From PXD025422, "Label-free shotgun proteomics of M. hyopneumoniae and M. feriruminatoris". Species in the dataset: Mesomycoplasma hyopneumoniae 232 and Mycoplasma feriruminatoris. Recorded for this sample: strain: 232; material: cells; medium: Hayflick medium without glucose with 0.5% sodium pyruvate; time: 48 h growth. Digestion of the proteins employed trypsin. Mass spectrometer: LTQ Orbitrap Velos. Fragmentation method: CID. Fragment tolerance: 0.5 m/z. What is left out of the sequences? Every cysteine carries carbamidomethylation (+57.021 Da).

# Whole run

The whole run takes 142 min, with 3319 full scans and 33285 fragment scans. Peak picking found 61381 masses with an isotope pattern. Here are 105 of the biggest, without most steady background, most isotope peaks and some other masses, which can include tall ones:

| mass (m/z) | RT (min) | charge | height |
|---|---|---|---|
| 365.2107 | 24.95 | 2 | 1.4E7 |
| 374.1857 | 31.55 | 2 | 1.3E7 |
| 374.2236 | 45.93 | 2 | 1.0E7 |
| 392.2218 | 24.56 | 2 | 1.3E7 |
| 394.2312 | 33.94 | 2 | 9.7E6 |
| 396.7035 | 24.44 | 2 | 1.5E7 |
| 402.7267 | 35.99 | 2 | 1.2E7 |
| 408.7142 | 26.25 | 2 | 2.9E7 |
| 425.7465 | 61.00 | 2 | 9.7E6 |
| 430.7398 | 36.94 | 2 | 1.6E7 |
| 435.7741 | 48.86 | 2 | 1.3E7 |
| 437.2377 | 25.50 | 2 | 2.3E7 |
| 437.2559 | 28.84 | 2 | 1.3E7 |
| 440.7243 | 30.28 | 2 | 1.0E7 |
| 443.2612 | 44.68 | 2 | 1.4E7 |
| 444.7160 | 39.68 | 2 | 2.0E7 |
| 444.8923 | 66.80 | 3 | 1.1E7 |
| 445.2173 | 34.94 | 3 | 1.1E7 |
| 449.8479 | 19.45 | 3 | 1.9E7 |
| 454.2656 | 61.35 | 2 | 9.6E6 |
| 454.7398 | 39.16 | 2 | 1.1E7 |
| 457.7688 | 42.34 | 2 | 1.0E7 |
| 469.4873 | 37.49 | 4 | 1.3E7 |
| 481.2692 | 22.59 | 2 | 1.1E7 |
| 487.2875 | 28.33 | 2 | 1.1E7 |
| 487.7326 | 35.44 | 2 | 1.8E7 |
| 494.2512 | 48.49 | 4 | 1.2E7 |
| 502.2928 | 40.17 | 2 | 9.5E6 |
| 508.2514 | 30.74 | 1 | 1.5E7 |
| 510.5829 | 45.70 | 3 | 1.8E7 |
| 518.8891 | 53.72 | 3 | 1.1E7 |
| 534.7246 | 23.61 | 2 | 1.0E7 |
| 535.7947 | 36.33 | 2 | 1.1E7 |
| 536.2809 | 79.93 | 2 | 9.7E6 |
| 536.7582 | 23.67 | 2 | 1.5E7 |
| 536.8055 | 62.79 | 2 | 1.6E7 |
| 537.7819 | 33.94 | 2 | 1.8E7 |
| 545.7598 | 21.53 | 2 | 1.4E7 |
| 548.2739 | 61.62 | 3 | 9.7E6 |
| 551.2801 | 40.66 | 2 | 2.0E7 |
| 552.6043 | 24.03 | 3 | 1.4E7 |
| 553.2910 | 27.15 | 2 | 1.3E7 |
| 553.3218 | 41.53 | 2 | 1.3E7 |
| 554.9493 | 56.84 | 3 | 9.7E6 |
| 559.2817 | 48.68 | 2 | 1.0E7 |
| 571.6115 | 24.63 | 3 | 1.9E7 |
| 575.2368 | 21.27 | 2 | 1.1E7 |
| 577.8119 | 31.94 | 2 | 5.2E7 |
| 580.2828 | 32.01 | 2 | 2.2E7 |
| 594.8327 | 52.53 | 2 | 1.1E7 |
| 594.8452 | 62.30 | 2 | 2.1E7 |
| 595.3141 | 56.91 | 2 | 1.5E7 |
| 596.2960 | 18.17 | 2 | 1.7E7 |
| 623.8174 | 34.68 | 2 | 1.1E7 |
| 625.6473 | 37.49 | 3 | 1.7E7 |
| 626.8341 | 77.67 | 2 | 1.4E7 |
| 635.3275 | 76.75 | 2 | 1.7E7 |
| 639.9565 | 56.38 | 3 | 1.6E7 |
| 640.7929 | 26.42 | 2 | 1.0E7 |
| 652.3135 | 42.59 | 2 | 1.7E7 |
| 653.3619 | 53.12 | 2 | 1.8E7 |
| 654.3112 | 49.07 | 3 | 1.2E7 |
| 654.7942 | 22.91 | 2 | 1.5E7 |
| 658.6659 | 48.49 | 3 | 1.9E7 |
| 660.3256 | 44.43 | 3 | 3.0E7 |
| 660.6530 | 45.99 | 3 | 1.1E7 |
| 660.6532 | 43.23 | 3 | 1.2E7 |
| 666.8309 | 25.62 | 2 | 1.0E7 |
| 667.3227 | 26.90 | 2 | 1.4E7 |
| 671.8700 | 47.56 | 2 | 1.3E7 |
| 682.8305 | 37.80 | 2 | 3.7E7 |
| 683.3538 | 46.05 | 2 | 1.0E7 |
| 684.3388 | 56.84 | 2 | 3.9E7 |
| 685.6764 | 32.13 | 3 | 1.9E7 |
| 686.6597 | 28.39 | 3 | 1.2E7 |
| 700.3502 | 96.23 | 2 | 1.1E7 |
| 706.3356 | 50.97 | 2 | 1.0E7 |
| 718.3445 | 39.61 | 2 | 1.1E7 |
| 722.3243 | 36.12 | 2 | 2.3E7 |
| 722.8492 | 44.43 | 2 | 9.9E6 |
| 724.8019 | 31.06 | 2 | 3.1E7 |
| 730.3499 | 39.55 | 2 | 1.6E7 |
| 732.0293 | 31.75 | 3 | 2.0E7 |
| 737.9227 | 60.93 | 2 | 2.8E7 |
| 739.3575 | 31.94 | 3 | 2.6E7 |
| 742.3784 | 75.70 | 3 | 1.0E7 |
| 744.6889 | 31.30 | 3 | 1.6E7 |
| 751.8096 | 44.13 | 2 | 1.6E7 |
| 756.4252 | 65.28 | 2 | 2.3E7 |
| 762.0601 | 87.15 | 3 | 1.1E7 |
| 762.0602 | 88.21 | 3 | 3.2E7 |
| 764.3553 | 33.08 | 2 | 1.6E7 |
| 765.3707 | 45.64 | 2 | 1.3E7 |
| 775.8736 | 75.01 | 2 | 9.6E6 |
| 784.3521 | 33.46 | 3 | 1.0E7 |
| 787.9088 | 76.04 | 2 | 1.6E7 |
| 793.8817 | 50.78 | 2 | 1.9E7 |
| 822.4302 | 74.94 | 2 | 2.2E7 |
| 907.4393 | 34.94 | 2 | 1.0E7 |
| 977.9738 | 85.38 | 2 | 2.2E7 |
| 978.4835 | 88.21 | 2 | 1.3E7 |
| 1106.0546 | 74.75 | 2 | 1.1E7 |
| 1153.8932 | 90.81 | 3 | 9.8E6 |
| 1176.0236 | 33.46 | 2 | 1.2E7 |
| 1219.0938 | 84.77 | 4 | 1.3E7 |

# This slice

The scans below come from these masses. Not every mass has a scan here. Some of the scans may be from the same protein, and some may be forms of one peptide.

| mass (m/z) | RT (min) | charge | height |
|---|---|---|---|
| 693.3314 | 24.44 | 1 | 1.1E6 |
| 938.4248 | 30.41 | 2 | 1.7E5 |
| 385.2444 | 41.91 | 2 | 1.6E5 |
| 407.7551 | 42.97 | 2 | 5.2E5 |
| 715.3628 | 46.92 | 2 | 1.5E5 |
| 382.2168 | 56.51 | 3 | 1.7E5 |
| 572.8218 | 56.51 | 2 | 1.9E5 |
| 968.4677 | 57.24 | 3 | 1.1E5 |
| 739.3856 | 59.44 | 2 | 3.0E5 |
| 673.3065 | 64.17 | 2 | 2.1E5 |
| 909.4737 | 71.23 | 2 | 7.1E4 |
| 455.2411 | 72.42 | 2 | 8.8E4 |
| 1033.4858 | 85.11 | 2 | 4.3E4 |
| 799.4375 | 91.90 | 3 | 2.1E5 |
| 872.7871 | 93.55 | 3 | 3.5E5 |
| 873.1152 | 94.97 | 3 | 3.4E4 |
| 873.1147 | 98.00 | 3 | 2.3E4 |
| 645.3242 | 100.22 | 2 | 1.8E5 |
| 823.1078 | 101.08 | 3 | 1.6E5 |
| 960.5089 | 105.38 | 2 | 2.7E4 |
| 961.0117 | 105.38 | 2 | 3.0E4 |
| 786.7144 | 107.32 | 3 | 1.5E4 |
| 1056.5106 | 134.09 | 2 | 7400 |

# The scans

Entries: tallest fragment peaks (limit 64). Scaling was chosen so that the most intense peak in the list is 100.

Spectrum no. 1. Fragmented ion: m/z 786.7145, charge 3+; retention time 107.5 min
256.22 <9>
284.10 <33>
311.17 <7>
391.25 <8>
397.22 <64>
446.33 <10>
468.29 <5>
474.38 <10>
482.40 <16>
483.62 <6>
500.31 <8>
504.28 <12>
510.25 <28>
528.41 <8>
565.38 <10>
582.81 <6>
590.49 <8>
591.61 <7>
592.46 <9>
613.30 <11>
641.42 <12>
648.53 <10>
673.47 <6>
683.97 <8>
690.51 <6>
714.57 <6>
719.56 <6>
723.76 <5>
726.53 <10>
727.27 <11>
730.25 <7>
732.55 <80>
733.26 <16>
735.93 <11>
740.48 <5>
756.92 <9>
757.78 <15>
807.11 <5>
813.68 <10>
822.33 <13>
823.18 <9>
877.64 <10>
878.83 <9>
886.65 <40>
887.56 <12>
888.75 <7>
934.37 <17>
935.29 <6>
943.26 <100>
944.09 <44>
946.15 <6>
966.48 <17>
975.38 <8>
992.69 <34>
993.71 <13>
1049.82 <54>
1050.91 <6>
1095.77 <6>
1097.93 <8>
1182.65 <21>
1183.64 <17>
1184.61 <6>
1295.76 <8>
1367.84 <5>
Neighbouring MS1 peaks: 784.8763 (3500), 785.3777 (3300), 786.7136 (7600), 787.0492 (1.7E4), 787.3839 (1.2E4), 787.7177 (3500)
Assignments: y5++ 284.10, a4 446.33, y4 468.29, b4 474.38, y10-H2O++ 582.81, y11++ 648.53, y12++ 683.97, y6 714.57, y19+++ 732.55, y13++ 757.78, y14++ 822.33, y15-H2O++ 877.64, y15++ 886.65, y16++ 943.26, b16++ 946.15, y8 966.48, b8-NH3 975.38, y17++ or b8 992.69, y18++ 1049.82, y9 1095.77, y19++ or b19-H2O++ 1097.93, y10 1182.65, y10 M+1 1183.64, y11 1295.76
Interpretation: YPNVIEEFAISEDHFVYGTK
Confidence: 99%

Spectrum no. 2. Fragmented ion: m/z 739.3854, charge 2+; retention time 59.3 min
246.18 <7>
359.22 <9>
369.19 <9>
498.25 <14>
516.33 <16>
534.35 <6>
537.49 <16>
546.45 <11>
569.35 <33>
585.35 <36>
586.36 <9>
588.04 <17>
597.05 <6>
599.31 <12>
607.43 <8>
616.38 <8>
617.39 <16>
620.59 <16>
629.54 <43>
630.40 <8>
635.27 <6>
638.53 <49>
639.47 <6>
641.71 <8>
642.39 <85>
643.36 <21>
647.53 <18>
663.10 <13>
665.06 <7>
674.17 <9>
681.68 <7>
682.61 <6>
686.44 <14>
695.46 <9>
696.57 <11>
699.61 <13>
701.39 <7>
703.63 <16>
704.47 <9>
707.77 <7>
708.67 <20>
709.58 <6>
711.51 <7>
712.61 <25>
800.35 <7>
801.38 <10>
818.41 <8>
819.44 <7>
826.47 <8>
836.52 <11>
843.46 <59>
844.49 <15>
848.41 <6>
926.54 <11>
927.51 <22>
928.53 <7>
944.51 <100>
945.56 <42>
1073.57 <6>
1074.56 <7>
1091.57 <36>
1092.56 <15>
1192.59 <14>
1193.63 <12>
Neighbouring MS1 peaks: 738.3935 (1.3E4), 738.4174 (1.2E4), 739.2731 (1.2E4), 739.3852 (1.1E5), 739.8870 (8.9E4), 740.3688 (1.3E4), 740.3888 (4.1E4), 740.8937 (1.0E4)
Assignments: y2 246.18, y3 359.22, b4-H2O 369.19, b5-H2O 516.33, b5 534.35, y10-H2O++ 537.49, y10++ 546.45, y5 585.35, y5 M+1 586.36, y11++ 597.05, a6 607.43, b6-H2O 617.39, b6 635.27, y12-H2O++ 638.53, y6 642.39, y6 M+1 643.36, y12++ 647.53, y7-H2O 711.51, b8-H2O 818.41, y8-NH3 826.47, b8 836.52, y8 843.46, y8 M+1 844.49, y9-H2O 926.54, y9-NH3 927.51, y9-NH3 M+1 928.53, y9 944.51, y9 M+1 945.56, y10-H2O 1073.57, y10-NH3 1074.56, y10 1091.57, y10 M+1 1092.56, y11 1192.59, y11 M+1 1193.63
Interpretation: LATTFTNSGPELAR
Confidence: 99%

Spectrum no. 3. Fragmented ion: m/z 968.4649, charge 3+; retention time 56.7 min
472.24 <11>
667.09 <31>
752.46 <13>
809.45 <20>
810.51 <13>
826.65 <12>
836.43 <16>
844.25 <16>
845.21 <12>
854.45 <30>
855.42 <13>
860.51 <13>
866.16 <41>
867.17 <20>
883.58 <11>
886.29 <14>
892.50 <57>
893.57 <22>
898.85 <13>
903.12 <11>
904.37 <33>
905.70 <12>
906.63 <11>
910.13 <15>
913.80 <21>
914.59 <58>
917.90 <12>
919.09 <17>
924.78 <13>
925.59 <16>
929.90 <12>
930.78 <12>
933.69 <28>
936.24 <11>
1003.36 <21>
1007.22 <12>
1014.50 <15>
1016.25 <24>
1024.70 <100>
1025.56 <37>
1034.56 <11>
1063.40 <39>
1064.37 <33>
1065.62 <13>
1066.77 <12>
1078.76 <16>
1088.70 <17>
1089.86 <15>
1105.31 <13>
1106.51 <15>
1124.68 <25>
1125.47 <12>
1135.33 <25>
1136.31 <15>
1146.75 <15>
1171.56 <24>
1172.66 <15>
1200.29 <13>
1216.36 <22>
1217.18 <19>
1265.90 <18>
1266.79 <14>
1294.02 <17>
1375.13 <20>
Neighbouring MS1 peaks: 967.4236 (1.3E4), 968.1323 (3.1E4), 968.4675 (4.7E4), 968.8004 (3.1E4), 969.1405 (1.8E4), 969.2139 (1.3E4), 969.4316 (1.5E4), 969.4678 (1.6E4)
Assignments: none made
Interpretation: unidentified

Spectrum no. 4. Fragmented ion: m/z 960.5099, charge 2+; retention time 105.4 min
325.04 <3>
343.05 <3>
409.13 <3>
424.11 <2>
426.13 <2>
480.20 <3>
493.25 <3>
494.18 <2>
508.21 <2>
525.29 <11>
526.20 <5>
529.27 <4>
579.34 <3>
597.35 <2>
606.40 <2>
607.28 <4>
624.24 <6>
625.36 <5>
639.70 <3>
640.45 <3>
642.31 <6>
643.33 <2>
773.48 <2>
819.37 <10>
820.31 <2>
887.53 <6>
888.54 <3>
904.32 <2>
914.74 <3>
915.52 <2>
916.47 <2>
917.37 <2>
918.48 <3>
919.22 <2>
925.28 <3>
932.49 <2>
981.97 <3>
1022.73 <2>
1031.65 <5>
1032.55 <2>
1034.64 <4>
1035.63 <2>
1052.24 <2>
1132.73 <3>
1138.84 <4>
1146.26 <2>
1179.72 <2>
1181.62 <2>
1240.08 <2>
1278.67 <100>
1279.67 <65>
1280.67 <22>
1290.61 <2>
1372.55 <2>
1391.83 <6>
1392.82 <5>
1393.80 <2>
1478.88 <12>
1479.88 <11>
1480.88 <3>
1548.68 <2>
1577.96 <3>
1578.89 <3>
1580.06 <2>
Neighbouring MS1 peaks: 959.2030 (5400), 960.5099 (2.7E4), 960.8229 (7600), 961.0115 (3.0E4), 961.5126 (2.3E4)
Assignments: b5 529.27, b6 642.31, b6 M+1 643.33, y7 773.48, y8 887.53, y8 M+1 888.54, y9 1034.64, y9 M+1 1035.63, y10 1181.62, y11 1278.67, y11 M+1 1279.67, y13 1478.88, y13 M+1 1479.88, y14 1577.96, y14 M+1 1578.89
Interpretation: ENVVSLPFFNEDGVILK
Confidence: 99%

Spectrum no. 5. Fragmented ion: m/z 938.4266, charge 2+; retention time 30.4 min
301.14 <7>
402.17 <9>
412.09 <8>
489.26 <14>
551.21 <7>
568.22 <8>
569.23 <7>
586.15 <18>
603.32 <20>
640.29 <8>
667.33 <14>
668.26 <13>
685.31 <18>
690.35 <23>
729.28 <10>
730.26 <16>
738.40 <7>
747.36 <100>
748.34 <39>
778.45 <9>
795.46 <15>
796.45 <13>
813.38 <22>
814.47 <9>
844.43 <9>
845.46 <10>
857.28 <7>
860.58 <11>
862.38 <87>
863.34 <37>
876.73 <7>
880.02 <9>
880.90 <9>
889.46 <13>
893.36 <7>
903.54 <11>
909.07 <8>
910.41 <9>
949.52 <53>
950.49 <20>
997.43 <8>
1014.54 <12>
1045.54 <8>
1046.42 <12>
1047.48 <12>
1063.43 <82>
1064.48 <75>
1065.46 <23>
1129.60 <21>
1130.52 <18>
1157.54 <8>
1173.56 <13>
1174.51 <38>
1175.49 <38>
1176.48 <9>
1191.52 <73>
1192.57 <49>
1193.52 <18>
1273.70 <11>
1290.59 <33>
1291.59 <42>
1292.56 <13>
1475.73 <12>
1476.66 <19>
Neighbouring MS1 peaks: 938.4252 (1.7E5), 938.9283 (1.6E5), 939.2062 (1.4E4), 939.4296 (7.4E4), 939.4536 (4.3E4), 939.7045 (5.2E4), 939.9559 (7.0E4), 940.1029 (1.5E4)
Assignments: none made
Interpretation: no reliable match

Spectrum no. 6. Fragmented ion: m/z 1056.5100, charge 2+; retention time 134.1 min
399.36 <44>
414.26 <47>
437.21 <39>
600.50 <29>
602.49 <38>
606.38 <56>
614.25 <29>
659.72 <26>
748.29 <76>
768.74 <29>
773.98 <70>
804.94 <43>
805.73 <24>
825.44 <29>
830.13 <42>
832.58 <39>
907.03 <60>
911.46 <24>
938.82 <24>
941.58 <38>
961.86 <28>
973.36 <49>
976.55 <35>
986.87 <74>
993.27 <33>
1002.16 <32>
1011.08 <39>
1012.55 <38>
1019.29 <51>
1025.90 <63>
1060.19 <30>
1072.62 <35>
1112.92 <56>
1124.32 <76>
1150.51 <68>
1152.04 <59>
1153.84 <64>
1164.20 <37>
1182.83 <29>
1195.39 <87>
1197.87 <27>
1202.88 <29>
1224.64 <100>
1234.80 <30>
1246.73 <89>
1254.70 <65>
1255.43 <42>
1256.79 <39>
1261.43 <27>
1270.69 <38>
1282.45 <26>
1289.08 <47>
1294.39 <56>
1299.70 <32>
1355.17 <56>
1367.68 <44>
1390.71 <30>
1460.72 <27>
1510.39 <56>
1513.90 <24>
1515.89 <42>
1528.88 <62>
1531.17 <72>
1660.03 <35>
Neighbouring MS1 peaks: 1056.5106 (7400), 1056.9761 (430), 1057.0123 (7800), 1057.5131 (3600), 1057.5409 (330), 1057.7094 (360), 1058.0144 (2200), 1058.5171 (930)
Assignments: none made
Interpretation: no confident match

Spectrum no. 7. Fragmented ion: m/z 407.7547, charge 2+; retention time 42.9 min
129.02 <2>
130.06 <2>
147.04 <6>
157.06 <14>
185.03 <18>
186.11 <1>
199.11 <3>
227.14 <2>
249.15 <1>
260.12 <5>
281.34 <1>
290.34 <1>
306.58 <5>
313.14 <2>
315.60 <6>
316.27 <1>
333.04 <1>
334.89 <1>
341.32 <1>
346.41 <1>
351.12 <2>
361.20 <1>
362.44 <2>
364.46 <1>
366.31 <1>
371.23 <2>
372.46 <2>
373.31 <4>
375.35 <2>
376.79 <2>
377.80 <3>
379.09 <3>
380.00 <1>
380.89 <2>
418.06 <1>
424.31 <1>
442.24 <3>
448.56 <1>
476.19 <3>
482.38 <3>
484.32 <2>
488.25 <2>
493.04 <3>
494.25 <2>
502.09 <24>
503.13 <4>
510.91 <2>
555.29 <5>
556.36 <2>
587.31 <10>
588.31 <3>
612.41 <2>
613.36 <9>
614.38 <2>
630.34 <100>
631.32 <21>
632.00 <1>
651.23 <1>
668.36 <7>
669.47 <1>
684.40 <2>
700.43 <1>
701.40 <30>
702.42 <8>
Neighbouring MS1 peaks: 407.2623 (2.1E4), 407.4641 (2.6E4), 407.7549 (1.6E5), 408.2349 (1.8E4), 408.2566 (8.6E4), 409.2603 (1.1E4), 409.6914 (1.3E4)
Assignments: y1 147.04, a2 157.06, b2 185.03, y2 260.12, b3 313.14, y3 373.31, b4 442.24, y4-H2O 484.32, y4 502.09, y4 M+1 503.13, b5 555.29, b5 M+1 556.36, y5-H2O 612.41, y5-NH3 613.36, y5-NH3 M+1 614.38, y5 630.34, y5 M+1 631.32, b6 668.36, b6 M+1 669.47, y6 701.40, y6 M+1 702.42
Interpretation: LAQELIK
Confidence: 98%

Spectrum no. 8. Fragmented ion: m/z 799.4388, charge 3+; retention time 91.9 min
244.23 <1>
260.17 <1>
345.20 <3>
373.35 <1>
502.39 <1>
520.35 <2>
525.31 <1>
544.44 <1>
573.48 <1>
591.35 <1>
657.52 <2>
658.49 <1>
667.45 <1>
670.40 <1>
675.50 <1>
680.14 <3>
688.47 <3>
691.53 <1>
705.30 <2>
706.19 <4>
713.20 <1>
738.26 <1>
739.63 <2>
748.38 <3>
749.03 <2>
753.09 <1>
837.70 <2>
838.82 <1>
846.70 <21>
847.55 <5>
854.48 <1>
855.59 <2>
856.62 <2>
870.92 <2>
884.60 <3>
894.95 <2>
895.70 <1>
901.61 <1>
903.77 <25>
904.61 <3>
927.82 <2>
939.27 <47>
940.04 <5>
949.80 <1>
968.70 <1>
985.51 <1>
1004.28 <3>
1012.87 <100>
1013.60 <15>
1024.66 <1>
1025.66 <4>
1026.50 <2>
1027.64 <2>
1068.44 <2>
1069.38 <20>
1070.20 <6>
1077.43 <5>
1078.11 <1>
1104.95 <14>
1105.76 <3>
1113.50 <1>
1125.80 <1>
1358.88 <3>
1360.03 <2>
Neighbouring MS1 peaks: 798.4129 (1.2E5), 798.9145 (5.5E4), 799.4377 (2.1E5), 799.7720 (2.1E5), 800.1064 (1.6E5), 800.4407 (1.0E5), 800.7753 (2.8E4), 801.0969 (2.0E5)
Assignments: a4 345.20, y6 657.52, y12++ 680.14, b7-NH3 688.47, y15-H2O++ 837.70, y15++ 846.70, y8 884.60, y16++ 903.77, y17++ 939.27, y18++ 1012.87, y19++ 1069.38, b20++ 1077.43, y20++ 1104.95, y12 1358.88, y12 M+1 1360.03
Interpretation: TSAIFANPVHPYTINLLNSVPK
Confidence: 98%

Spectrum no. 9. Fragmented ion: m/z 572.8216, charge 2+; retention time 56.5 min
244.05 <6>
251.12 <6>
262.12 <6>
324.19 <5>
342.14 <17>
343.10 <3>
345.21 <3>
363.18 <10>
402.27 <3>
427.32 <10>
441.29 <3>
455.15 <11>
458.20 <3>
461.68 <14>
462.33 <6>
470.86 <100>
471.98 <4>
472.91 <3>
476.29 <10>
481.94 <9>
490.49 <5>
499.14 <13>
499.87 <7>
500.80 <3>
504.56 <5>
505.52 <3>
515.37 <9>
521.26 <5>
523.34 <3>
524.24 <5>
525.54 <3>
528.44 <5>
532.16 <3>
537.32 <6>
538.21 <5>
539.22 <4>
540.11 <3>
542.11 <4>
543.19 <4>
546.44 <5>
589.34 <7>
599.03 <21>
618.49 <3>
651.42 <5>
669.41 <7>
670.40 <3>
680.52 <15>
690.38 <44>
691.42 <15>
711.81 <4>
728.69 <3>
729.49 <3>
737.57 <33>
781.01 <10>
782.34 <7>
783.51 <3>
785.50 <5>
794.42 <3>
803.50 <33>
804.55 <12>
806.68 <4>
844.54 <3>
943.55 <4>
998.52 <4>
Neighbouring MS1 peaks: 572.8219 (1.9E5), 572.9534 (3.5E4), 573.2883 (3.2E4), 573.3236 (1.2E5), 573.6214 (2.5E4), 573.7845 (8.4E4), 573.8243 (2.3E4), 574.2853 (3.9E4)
Assignments: y2 262.12, b3-H2O 324.19, b3 342.14, y3-H2O 345.21, y3 363.18, y7++ 402.27, a4 427.32, b4 455.15, y4-H2O 458.20, y8++ 470.86, y4 476.29, y9++ 499.14, y5 589.34, b6-H2O 651.42, b6 669.41, b6 M+1 670.40, y6 690.38, y6 M+1 691.42, y7-H2O 785.50, y7 803.50, y7 M+1 804.55, b9 998.52
Interpretation: FGHLTIITDK
Confidence: 99%

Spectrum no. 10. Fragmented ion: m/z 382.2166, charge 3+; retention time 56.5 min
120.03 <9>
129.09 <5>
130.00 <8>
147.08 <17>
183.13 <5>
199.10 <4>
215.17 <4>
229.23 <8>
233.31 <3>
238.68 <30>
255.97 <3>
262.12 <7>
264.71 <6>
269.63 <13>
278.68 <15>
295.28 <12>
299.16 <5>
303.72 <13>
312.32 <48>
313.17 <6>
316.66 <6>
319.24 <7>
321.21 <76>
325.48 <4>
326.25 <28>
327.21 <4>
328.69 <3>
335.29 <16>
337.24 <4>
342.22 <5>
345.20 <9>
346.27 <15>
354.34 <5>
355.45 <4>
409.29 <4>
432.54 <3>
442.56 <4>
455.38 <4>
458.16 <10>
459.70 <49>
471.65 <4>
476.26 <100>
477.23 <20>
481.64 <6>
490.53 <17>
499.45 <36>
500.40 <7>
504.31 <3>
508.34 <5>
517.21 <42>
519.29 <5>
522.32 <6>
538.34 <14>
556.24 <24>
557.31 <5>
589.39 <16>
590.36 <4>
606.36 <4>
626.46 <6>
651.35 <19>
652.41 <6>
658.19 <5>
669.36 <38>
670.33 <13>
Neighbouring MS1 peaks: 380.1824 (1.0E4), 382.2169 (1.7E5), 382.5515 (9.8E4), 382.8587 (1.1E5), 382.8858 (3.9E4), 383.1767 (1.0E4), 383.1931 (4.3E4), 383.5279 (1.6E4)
The same neutral mass as scan 9, at another charge and at about the same time. The peaks in common include scan 9's b3, b4, b6, y2, y4, y5 and y9++.
Assignments: immonium F 120.03, y1-H2O 129.09, y1 147.08, y4++ 238.68, y2 262.12, b5-H2O++ 269.63, b5++ 278.68, y5++ 295.28, b6-H2O++ 326.25, b6++ 335.29, b3 342.22, y3-H2O 345.20, b4 455.38, y4-H2O 458.16, y4 476.26, y4 M+1 477.23, y9++ 499.45, b5 556.24, b5 M+1 557.31, y5 589.39, y5 M+1 590.36, b6-H2O 651.35, b6-H2O M+1 652.41, b6 669.36, b6 M+1 670.33
Interpretation: FGHLTIITDK
Confidence: 99%

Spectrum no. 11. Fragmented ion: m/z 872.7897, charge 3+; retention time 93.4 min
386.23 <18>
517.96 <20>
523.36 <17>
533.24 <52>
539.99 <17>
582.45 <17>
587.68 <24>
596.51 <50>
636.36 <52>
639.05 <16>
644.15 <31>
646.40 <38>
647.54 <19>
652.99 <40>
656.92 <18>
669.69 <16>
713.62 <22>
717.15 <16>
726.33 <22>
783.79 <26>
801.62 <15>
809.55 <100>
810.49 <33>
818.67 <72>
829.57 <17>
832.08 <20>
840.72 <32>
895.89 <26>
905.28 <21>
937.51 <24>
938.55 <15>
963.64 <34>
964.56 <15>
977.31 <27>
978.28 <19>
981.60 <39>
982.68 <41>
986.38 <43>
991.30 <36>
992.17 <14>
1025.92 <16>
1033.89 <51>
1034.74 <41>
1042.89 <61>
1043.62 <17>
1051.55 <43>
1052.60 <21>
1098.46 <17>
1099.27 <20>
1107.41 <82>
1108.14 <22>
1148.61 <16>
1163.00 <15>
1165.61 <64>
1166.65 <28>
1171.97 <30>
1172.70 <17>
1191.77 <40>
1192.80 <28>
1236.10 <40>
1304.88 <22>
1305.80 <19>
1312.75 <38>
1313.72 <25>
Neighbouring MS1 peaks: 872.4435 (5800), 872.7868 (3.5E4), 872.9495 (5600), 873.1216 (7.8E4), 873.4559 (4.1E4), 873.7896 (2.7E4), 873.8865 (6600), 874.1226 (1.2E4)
Assignments: b4 386.23, b5 523.36, y4 533.24, b10++ 539.99, b11++ 596.51, b6 636.36, y5 646.40, y5 M+1 647.54, b12++ 652.99, y10++ 656.92, y11++ 713.62, b13++ 726.33, b14++ 783.79, y6 809.55, y6 M+1 810.49, y13++ 818.67, b15++ 840.72, y7 937.51, y7 M+1 938.55, b9 981.60, b17++ 986.38, y16++ 991.30, b18++ 1042.89, y8 1051.55, y8 M+1 1052.60, b19++ 1107.41, y9-NH3 1148.61, y9 1165.61, y9 M+1 1166.65, b20++ 1171.97, b11 1191.77, b11 M+1 1192.80, b21++ 1236.10, b12 1304.88, b12 M+1 1305.80, y10 1312.75, y10 M+1 1313.72
Interpretation: ISNAHIPFTPILFNNQYLEEQK
Confidence: 99%

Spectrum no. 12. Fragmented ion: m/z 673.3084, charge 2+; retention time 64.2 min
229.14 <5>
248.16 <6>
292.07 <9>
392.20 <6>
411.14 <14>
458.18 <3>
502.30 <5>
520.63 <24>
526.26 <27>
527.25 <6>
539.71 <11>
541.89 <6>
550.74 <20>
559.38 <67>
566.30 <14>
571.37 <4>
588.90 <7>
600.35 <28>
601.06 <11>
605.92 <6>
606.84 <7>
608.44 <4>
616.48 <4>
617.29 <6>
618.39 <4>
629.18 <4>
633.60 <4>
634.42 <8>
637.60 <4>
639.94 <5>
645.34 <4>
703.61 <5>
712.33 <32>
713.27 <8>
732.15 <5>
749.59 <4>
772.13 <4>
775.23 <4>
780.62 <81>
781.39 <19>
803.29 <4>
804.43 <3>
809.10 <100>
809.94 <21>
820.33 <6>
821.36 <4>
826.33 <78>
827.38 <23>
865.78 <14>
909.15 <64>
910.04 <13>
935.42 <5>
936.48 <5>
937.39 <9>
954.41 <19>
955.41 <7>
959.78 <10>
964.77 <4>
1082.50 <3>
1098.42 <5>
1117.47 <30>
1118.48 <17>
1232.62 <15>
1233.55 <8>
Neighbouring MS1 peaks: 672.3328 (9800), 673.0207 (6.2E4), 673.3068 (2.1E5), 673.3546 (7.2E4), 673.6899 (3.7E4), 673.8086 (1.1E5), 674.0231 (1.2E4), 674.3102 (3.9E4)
Assignments: b2 229.14, y2 248.16, b3 392.20, y3 411.14, b4-H2O 502.30, y4 526.26, y4 M+1 527.25, y8++ 559.38, b5-NH3 617.29, y5 712.33, y5 M+1 713.27, b6-NH3 803.29, b6 820.33, b6 M+1 821.36, y6 826.33, y6 M+1 827.38, b7 935.42, y7-H2O 936.48, y7-NH3 937.39, y7 954.41, y7 M+1 955.41, b8 1098.42, y8 1117.47, y8 M+1 1118.48, y9 1232.62, y9 M+1 1233.55
Interpretation: IDYQNWDYTK
Confidence: 99%

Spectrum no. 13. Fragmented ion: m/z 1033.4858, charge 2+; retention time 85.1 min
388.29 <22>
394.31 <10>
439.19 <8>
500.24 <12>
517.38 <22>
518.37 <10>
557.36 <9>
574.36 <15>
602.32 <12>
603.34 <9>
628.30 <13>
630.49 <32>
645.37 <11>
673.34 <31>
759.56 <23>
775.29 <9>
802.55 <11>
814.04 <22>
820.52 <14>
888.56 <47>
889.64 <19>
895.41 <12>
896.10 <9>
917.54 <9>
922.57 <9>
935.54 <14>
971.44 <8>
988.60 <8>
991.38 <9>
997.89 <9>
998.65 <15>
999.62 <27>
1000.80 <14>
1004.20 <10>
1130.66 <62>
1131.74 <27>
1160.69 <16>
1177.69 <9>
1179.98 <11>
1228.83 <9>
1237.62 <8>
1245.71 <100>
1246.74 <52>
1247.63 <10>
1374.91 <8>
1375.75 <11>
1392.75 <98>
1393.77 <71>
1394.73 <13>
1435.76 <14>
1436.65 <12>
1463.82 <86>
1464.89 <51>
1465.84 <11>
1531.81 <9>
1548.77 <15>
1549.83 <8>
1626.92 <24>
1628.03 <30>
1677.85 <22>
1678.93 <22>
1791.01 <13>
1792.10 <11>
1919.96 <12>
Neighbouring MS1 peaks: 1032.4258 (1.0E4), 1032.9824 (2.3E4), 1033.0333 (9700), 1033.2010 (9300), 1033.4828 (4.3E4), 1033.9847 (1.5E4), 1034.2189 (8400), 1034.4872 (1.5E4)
Assignments: y3 388.29, b4 439.19, y4 517.38, y4 M+1 518.37, a5 574.36, b5 602.32, y5 630.49, a6 645.37, b6 673.34, y6 759.56, b7-H2O 802.55, y13++ 814.04, b7 820.52, y7 888.56, y7 M+1 889.64, b8-H2O 917.54, b8 935.54, y8-H2O 998.65, y8-NH3 999.62, y8-NH3 M+1 1000.80, y9 1130.66, y9 M+1 1131.74, b10 1177.69, y10 1245.71, y10 M+1 1246.74, y11-H2O 1374.91, y11-NH3 1375.75, y11 1392.75, y11 M+1 1393.77, b12 1435.76, b12 M+1 1436.65, y12 1463.82, y12 M+1 1464.89, b13-NH3 1531.81, b13 1548.77, b13 M+1 1549.83, y13 1626.92, y13 M+1 1628.03, b14 1677.85, b14 M+1 1678.93, b15 1791.01, b15 M+1 1792.10
Interpretation: GFAYYAFDNQEELELQK picked at isotope +1
Confidence: 99%

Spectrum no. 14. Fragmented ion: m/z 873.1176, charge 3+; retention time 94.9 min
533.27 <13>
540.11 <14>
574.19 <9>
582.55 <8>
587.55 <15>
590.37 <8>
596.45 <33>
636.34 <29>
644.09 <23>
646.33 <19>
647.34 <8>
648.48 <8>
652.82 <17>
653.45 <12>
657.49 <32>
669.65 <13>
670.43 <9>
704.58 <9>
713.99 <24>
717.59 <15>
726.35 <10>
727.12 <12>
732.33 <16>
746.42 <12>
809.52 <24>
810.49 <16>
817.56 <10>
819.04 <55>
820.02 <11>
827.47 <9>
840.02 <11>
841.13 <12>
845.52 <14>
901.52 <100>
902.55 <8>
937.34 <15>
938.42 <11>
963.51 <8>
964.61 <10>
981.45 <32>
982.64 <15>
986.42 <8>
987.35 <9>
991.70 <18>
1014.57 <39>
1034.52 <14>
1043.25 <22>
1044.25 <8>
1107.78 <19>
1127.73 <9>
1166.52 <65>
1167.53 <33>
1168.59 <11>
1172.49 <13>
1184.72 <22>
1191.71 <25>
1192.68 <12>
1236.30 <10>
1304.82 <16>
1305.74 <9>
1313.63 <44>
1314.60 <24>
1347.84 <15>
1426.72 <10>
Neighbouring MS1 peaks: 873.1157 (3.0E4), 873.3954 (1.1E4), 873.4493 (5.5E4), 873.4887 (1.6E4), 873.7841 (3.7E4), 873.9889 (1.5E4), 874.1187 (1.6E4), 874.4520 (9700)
Assignments: y4 533.27, b11++ 596.45, b6 636.34, y5 646.33, y5 M+1 647.34, b12++ 652.82, y10++ 657.49, y11++ 713.99, b13-H2O++ 717.59, b13++ 726.35, y6 809.52, y6 M+1 810.49, y13++ 819.04, b15++ 841.13, y7 937.34, y7 M+1 938.42, b9-H2O 963.51, b9 981.45, b9 M+1 982.64, b17++ 986.42, y16++ 991.70, b18++ 1043.25, b19++ or y18-H2O++ 1107.78, y9 1166.52, y9 M+1 1167.53, b11 1191.71, b11 M+1 1192.68, b21++ 1236.30, b12 1304.82, b12 M+1 1305.74, y10 1313.63, y10 M+1 1314.60, y11 1426.72
Interpretation: ISNAHIPFTPILFN(+0.98)NQYLEEQK
Confidence: 45%
Lower-ranked matches: ISNAHIPFTPILFNN(+0.98)QYLEEQK, 40%; ISNAHIPFTPILFNNQ(+0.98)YLEEQK, 10%

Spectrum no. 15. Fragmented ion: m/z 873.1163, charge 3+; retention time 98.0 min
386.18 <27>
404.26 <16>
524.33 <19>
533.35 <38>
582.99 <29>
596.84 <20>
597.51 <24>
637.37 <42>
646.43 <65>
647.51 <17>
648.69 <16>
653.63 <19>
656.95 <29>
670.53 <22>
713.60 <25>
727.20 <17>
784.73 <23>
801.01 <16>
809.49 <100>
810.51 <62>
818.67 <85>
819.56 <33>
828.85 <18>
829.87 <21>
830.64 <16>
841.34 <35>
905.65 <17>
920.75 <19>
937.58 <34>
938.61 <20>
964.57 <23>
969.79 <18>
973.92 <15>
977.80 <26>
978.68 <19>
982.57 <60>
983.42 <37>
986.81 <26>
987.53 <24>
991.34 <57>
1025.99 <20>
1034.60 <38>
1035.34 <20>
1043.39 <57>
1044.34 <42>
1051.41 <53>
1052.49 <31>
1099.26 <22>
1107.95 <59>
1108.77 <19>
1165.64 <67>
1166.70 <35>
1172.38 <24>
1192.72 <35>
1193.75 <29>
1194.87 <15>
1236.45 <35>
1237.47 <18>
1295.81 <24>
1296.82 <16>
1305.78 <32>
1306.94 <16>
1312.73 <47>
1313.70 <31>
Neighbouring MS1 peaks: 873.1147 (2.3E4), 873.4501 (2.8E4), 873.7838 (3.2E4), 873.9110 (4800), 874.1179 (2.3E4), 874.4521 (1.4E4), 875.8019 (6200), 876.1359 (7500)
Relative to scan 11, this peptide measures about 0.98 Da heavier. Shared peaks include scan 11's y6, y7, y9, y10, y10++, y11++, y13++ and y16++.
Assignments: y3 404.26, b5 524.33, y4 533.35, b11++ 596.84, b6 637.37, y5 646.43, y5 M+1 647.51, b12++ 653.63, y10++ 656.95, y11++ 713.60, b13++ 727.20, y6 809.49, y6 M+1 810.51, y13++ 818.67, b15++ 841.34, y7 937.58, y7 M+1 938.61, b9-H2O 964.57, b17-H2O++ 977.80, b9 982.57, b9 M+1 983.42, b17++ 986.81, y16++ 991.34, b18++ 1043.39, b19++ 1107.95, y9 1165.64, y9 M+1 1166.70, b20++ 1172.38, b11 1192.72, b11 M+1 1193.75, b21++ 1236.45, b12 1305.78, b12 M+1 1306.94, y10 1312.73, y10 M+1 1313.70
Interpretation: ISN(+0.98)AHIPFTPILFNNQYLEEQK
Confidence: 90%

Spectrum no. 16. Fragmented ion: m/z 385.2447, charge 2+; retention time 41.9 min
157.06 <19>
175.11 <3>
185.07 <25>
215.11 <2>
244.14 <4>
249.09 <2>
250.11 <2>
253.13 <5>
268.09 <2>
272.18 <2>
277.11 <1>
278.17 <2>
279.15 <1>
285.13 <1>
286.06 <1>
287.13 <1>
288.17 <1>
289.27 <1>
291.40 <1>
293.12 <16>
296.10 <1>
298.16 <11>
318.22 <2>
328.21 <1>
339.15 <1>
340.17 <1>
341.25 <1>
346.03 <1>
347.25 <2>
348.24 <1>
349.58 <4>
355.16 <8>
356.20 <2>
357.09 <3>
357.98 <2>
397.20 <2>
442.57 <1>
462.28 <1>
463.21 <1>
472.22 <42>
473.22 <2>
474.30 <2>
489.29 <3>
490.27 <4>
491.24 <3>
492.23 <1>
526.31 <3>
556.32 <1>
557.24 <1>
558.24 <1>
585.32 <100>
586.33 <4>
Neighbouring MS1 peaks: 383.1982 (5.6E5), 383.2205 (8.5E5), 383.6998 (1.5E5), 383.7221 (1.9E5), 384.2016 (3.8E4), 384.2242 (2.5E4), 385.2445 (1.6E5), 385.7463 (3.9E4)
Assignments: a2 157.06, b2 185.07, y2 244.14, y5++ 293.12, b3 298.16, y6++ 349.58, y3-H2O 355.16, y4 472.22, y4 M+1 473.22, b5 526.31, y5 585.32, y5 M+1 586.33
Interpretation: ALIVEPK
Confidence: 99%

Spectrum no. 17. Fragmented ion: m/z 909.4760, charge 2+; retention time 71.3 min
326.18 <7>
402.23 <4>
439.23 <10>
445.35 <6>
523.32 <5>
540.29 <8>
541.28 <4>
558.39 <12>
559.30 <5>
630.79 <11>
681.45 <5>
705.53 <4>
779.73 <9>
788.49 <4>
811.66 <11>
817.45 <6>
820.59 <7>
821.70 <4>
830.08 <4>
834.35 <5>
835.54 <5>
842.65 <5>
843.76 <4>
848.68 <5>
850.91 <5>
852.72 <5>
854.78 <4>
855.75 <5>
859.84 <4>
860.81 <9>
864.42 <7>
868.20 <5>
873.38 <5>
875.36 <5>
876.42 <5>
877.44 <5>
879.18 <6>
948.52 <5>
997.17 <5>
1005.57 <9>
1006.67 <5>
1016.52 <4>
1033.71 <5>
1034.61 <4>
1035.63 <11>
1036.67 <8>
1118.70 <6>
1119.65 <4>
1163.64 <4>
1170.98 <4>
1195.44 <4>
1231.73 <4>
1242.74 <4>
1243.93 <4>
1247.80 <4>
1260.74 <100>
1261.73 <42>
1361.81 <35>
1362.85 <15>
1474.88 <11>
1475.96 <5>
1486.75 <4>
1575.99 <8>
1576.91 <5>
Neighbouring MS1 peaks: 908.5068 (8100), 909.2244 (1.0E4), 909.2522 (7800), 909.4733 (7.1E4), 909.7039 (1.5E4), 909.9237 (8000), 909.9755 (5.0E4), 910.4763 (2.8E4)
Assignments: b3-H2O 326.18, b4-H2O 439.23, y4 445.35, b5 or y5 558.39, y11++ 630.79, y12++ 681.45, y6 705.53, y14-H2O++ 779.73, y14++ 788.49, y7 820.59, y7 M+1 821.70, y8 948.52, y9 1035.63, y9 M+1 1036.67, y10 1163.64, y11 1260.74, y11 M+1 1261.73, y12 1361.81, y12 M+1 1362.85, y13 1474.88, y13 M+1 1475.96, b13 1486.75, y14 1575.99, y14 M+1 1576.91
Interpretation: NQTLTPQSQDFLLGQK
Confidence: 99%

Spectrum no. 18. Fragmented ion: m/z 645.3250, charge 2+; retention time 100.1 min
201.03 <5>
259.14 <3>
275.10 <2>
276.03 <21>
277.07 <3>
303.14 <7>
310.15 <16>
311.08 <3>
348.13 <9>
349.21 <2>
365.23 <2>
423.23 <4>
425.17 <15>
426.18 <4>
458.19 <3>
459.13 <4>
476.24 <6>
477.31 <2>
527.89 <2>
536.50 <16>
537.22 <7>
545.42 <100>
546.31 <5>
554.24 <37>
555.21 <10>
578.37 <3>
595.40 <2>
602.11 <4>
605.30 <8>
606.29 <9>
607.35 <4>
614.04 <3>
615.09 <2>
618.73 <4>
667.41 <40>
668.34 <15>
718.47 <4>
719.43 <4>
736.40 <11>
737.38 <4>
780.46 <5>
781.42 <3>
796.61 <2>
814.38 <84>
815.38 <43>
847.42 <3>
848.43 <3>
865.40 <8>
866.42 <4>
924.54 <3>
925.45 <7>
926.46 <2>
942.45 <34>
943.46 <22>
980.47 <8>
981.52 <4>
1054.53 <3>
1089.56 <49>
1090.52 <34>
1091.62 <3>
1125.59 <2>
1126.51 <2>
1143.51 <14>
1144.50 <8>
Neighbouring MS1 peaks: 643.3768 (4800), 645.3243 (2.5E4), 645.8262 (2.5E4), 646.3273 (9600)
Assignments: b2 201.03, y2 310.15, b3 348.13, y3 425.17, y3 M+1 426.18, b4-H2O 458.19, b4-NH3 459.13, b4 476.24, b4 M+1 477.31, y8-H2O++ 536.50, y4-NH3 537.22, y8++ 545.42, y4 554.24, y4 M+1 555.21, b5-H2O 605.30, b5-NH3 606.29, b5-NH3 M+1 607.35, y5 667.41, y5 M+1 668.34, b6-H2O 718.47, b6-NH3 719.43, b6 736.40, b6 M+1 737.38, y6 814.38, y6 M+1 815.38, b7-H2O 847.42, b7 865.40, b7 M+1 866.42, y7-NH3 925.45, y7-NH3 M+1 926.46, y7 942.45, y7 M+1 943.46, b8 980.47, b8 M+1 981.52, y8 1089.56, y8 M+1 1090.52, b9-H2O 1125.59, b9 1143.51, b9 M+1 1144.50
Interpretation: SLFQFIEDYK
Confidence: 99%

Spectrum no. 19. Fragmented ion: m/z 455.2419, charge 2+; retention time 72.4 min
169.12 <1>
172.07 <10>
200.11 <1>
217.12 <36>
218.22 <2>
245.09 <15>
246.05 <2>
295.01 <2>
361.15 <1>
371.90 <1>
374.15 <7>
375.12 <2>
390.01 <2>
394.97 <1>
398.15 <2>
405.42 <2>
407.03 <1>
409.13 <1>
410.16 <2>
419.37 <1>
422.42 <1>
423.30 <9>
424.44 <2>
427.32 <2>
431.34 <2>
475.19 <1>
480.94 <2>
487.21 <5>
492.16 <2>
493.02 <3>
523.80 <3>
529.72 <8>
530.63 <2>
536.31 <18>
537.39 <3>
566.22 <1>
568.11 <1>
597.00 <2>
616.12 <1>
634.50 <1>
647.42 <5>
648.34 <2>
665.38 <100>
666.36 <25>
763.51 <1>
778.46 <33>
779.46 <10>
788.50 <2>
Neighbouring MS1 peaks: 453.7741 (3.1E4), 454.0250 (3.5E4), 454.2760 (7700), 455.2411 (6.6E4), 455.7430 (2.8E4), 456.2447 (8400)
Assignments: a2 217.12, b2 245.09, b3 374.15, b3 M+1 375.12, y6++ 390.01, y3 423.30, y3 M+1 424.44, b4 487.21, y4 536.31, y4 M+1 537.39, y5-H2O 647.42, y5 665.38, y5 M+1 666.36, y6 778.46, y6 M+1 779.46
Interpretation: MLEIFEK
Confidence: 99%

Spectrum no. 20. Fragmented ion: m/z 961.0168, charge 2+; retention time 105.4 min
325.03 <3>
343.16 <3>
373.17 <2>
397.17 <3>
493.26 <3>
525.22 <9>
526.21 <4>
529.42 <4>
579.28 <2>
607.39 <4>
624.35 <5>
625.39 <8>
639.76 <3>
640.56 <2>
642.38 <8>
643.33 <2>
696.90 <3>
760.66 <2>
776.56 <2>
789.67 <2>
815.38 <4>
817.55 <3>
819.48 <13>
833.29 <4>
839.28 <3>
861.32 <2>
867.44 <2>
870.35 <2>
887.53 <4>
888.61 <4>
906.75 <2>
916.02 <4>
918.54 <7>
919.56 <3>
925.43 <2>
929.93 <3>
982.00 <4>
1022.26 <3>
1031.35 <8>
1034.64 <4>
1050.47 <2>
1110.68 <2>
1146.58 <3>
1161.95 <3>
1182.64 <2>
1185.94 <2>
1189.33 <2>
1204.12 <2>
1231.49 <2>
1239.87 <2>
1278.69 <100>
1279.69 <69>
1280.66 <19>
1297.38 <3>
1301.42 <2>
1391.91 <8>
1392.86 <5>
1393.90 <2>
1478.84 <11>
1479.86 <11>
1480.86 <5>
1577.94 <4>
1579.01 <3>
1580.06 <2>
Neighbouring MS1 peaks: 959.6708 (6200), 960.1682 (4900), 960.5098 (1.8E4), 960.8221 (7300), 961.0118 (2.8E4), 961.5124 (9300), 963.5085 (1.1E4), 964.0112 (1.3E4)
Assignments: b3 343.16, y5 529.42, b6-H2O 624.35, b6-NH3 625.39, b6 642.38, b6 M+1 643.33, y14++ 789.67, y8 887.53, y9 1034.64, y11 1278.69, y11 M+1 1279.69, y12 1391.91, y12 M+1 1392.86, y13 1478.84, y13 M+1 1479.86, y14 1577.94, y14 M+1 1579.01
Interpretation: ENVVSLPFFNEDGVILK picked at isotope +1
Confidence: 95%

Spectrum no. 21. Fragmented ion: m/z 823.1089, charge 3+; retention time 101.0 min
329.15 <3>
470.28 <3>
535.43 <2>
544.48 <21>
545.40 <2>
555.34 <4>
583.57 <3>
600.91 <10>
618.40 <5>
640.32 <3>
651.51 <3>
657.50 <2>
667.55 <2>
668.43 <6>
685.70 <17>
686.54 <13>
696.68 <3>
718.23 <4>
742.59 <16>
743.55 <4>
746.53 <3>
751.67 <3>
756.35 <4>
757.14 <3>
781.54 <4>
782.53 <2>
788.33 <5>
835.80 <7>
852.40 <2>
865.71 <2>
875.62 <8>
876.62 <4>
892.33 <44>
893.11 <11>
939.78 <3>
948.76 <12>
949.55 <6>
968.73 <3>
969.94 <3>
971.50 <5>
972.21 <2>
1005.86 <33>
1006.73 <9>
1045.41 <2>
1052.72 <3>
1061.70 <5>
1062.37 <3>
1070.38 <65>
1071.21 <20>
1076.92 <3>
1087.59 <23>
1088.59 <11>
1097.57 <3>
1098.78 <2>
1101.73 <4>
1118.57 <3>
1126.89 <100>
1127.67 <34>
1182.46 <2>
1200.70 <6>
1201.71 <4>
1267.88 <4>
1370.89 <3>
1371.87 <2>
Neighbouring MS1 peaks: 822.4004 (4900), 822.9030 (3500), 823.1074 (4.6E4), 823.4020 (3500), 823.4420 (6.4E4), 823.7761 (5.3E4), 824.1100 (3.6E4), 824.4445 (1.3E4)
Assignments: y10++ 544.48, b5-NH3 555.34, y11++ 600.91, y6 618.40, b6-NH3 668.43, y13++ 685.70, y14++ 742.59, y7 746.53, b7-NH3 781.54, b7-NH3 M+1 782.53, y8 875.62, y8 M+1 876.62, y16++ 892.33, y17++ 948.76, y18++ 1005.86, y19++ 1070.38, y10 1087.59, y10 M+1 1088.59, y20++ 1126.89, y11 1200.70, y11 M+1 1201.71, b11 1267.88, y13 1370.89, y13 M+1 1371.87
Interpretation: SQIENLLWLGIIPDEKPGSETK
Confidence: 99%

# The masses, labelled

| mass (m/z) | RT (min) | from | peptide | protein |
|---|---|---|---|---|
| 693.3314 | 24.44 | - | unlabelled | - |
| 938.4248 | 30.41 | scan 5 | unlabelled | - |
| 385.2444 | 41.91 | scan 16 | ALIVEPK | oppF |
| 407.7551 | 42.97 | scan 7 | LAQELIK | gltX |
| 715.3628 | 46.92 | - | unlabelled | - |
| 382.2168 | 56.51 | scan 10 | FGHLTIITDK | gltX |
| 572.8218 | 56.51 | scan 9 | FGHLTIITDK | gltX |
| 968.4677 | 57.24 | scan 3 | unlabelled | - |
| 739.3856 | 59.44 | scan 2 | LATTFTNSGPELAR | gltX |
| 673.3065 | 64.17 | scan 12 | IDYQNWDYTK | gltX |
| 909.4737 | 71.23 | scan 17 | NQTLTPQSQDFLLGQK | mhp681 |
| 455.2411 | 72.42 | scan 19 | MLEIFEK | gltX |
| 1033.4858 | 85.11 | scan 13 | GFAYYAFDNQEELELQK picked at isotope +1 | gltX |
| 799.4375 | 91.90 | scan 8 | TSAIFANPVHPYTINLLNSVPK | oppF |
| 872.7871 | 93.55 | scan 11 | ISNAHIPFTPILFNNQYLEEQK | oppF |
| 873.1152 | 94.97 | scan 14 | ISNAHIPFTPILFN(+0.98)NQYLEEQK (site uncertain) | oppF |
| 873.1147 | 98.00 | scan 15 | ISN(+0.98)AHIPFTPILFNNQYLEEQK | oppF |
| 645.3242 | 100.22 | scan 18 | SLFQFIEDYK | gltX |
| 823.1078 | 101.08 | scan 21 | SQIENLLWLGIIPDEKPGSETK | gltX |
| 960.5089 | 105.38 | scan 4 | ENVVSLPFFNEDGVILK | mhp681 |
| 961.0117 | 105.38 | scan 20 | ENVVSLPFFNEDGVILK picked at isotope +1 | mhp681 |
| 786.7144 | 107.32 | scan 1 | YPNVIEEFAISEDHFVYGTK | oppF |
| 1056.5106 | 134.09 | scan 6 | unlabelled | - |

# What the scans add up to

- Scans 1, 8, 11, 14, 15 and 16: 4 peptides of Oligopeptide transport system permease protein (oppF, Q600F7, Mesomycoplasma hyopneumoniae). These scans cover residues 630-636 and 701-764 of its 774 residues.
- Scans 2, 7, 9, 10, 12, 13, 18, 19 and 21: 8 peptides of Glutamate--tRNA ligase (gltX, Q601G1, Mesomycoplasma hyopneumoniae). These scans cover residues 56-77, 93-99, 101-117, 237-246, 257-266, 383-389, 402-411 and 436-449 of its 467 residues.
- Scans 4, 17 and 20: 2 peptides of Lipoprotein (mhp681, Q5ZZM6, Mesomycoplasma hyopneumoniae). These scans cover residues 322-338 and 529-544 of its 561 residues.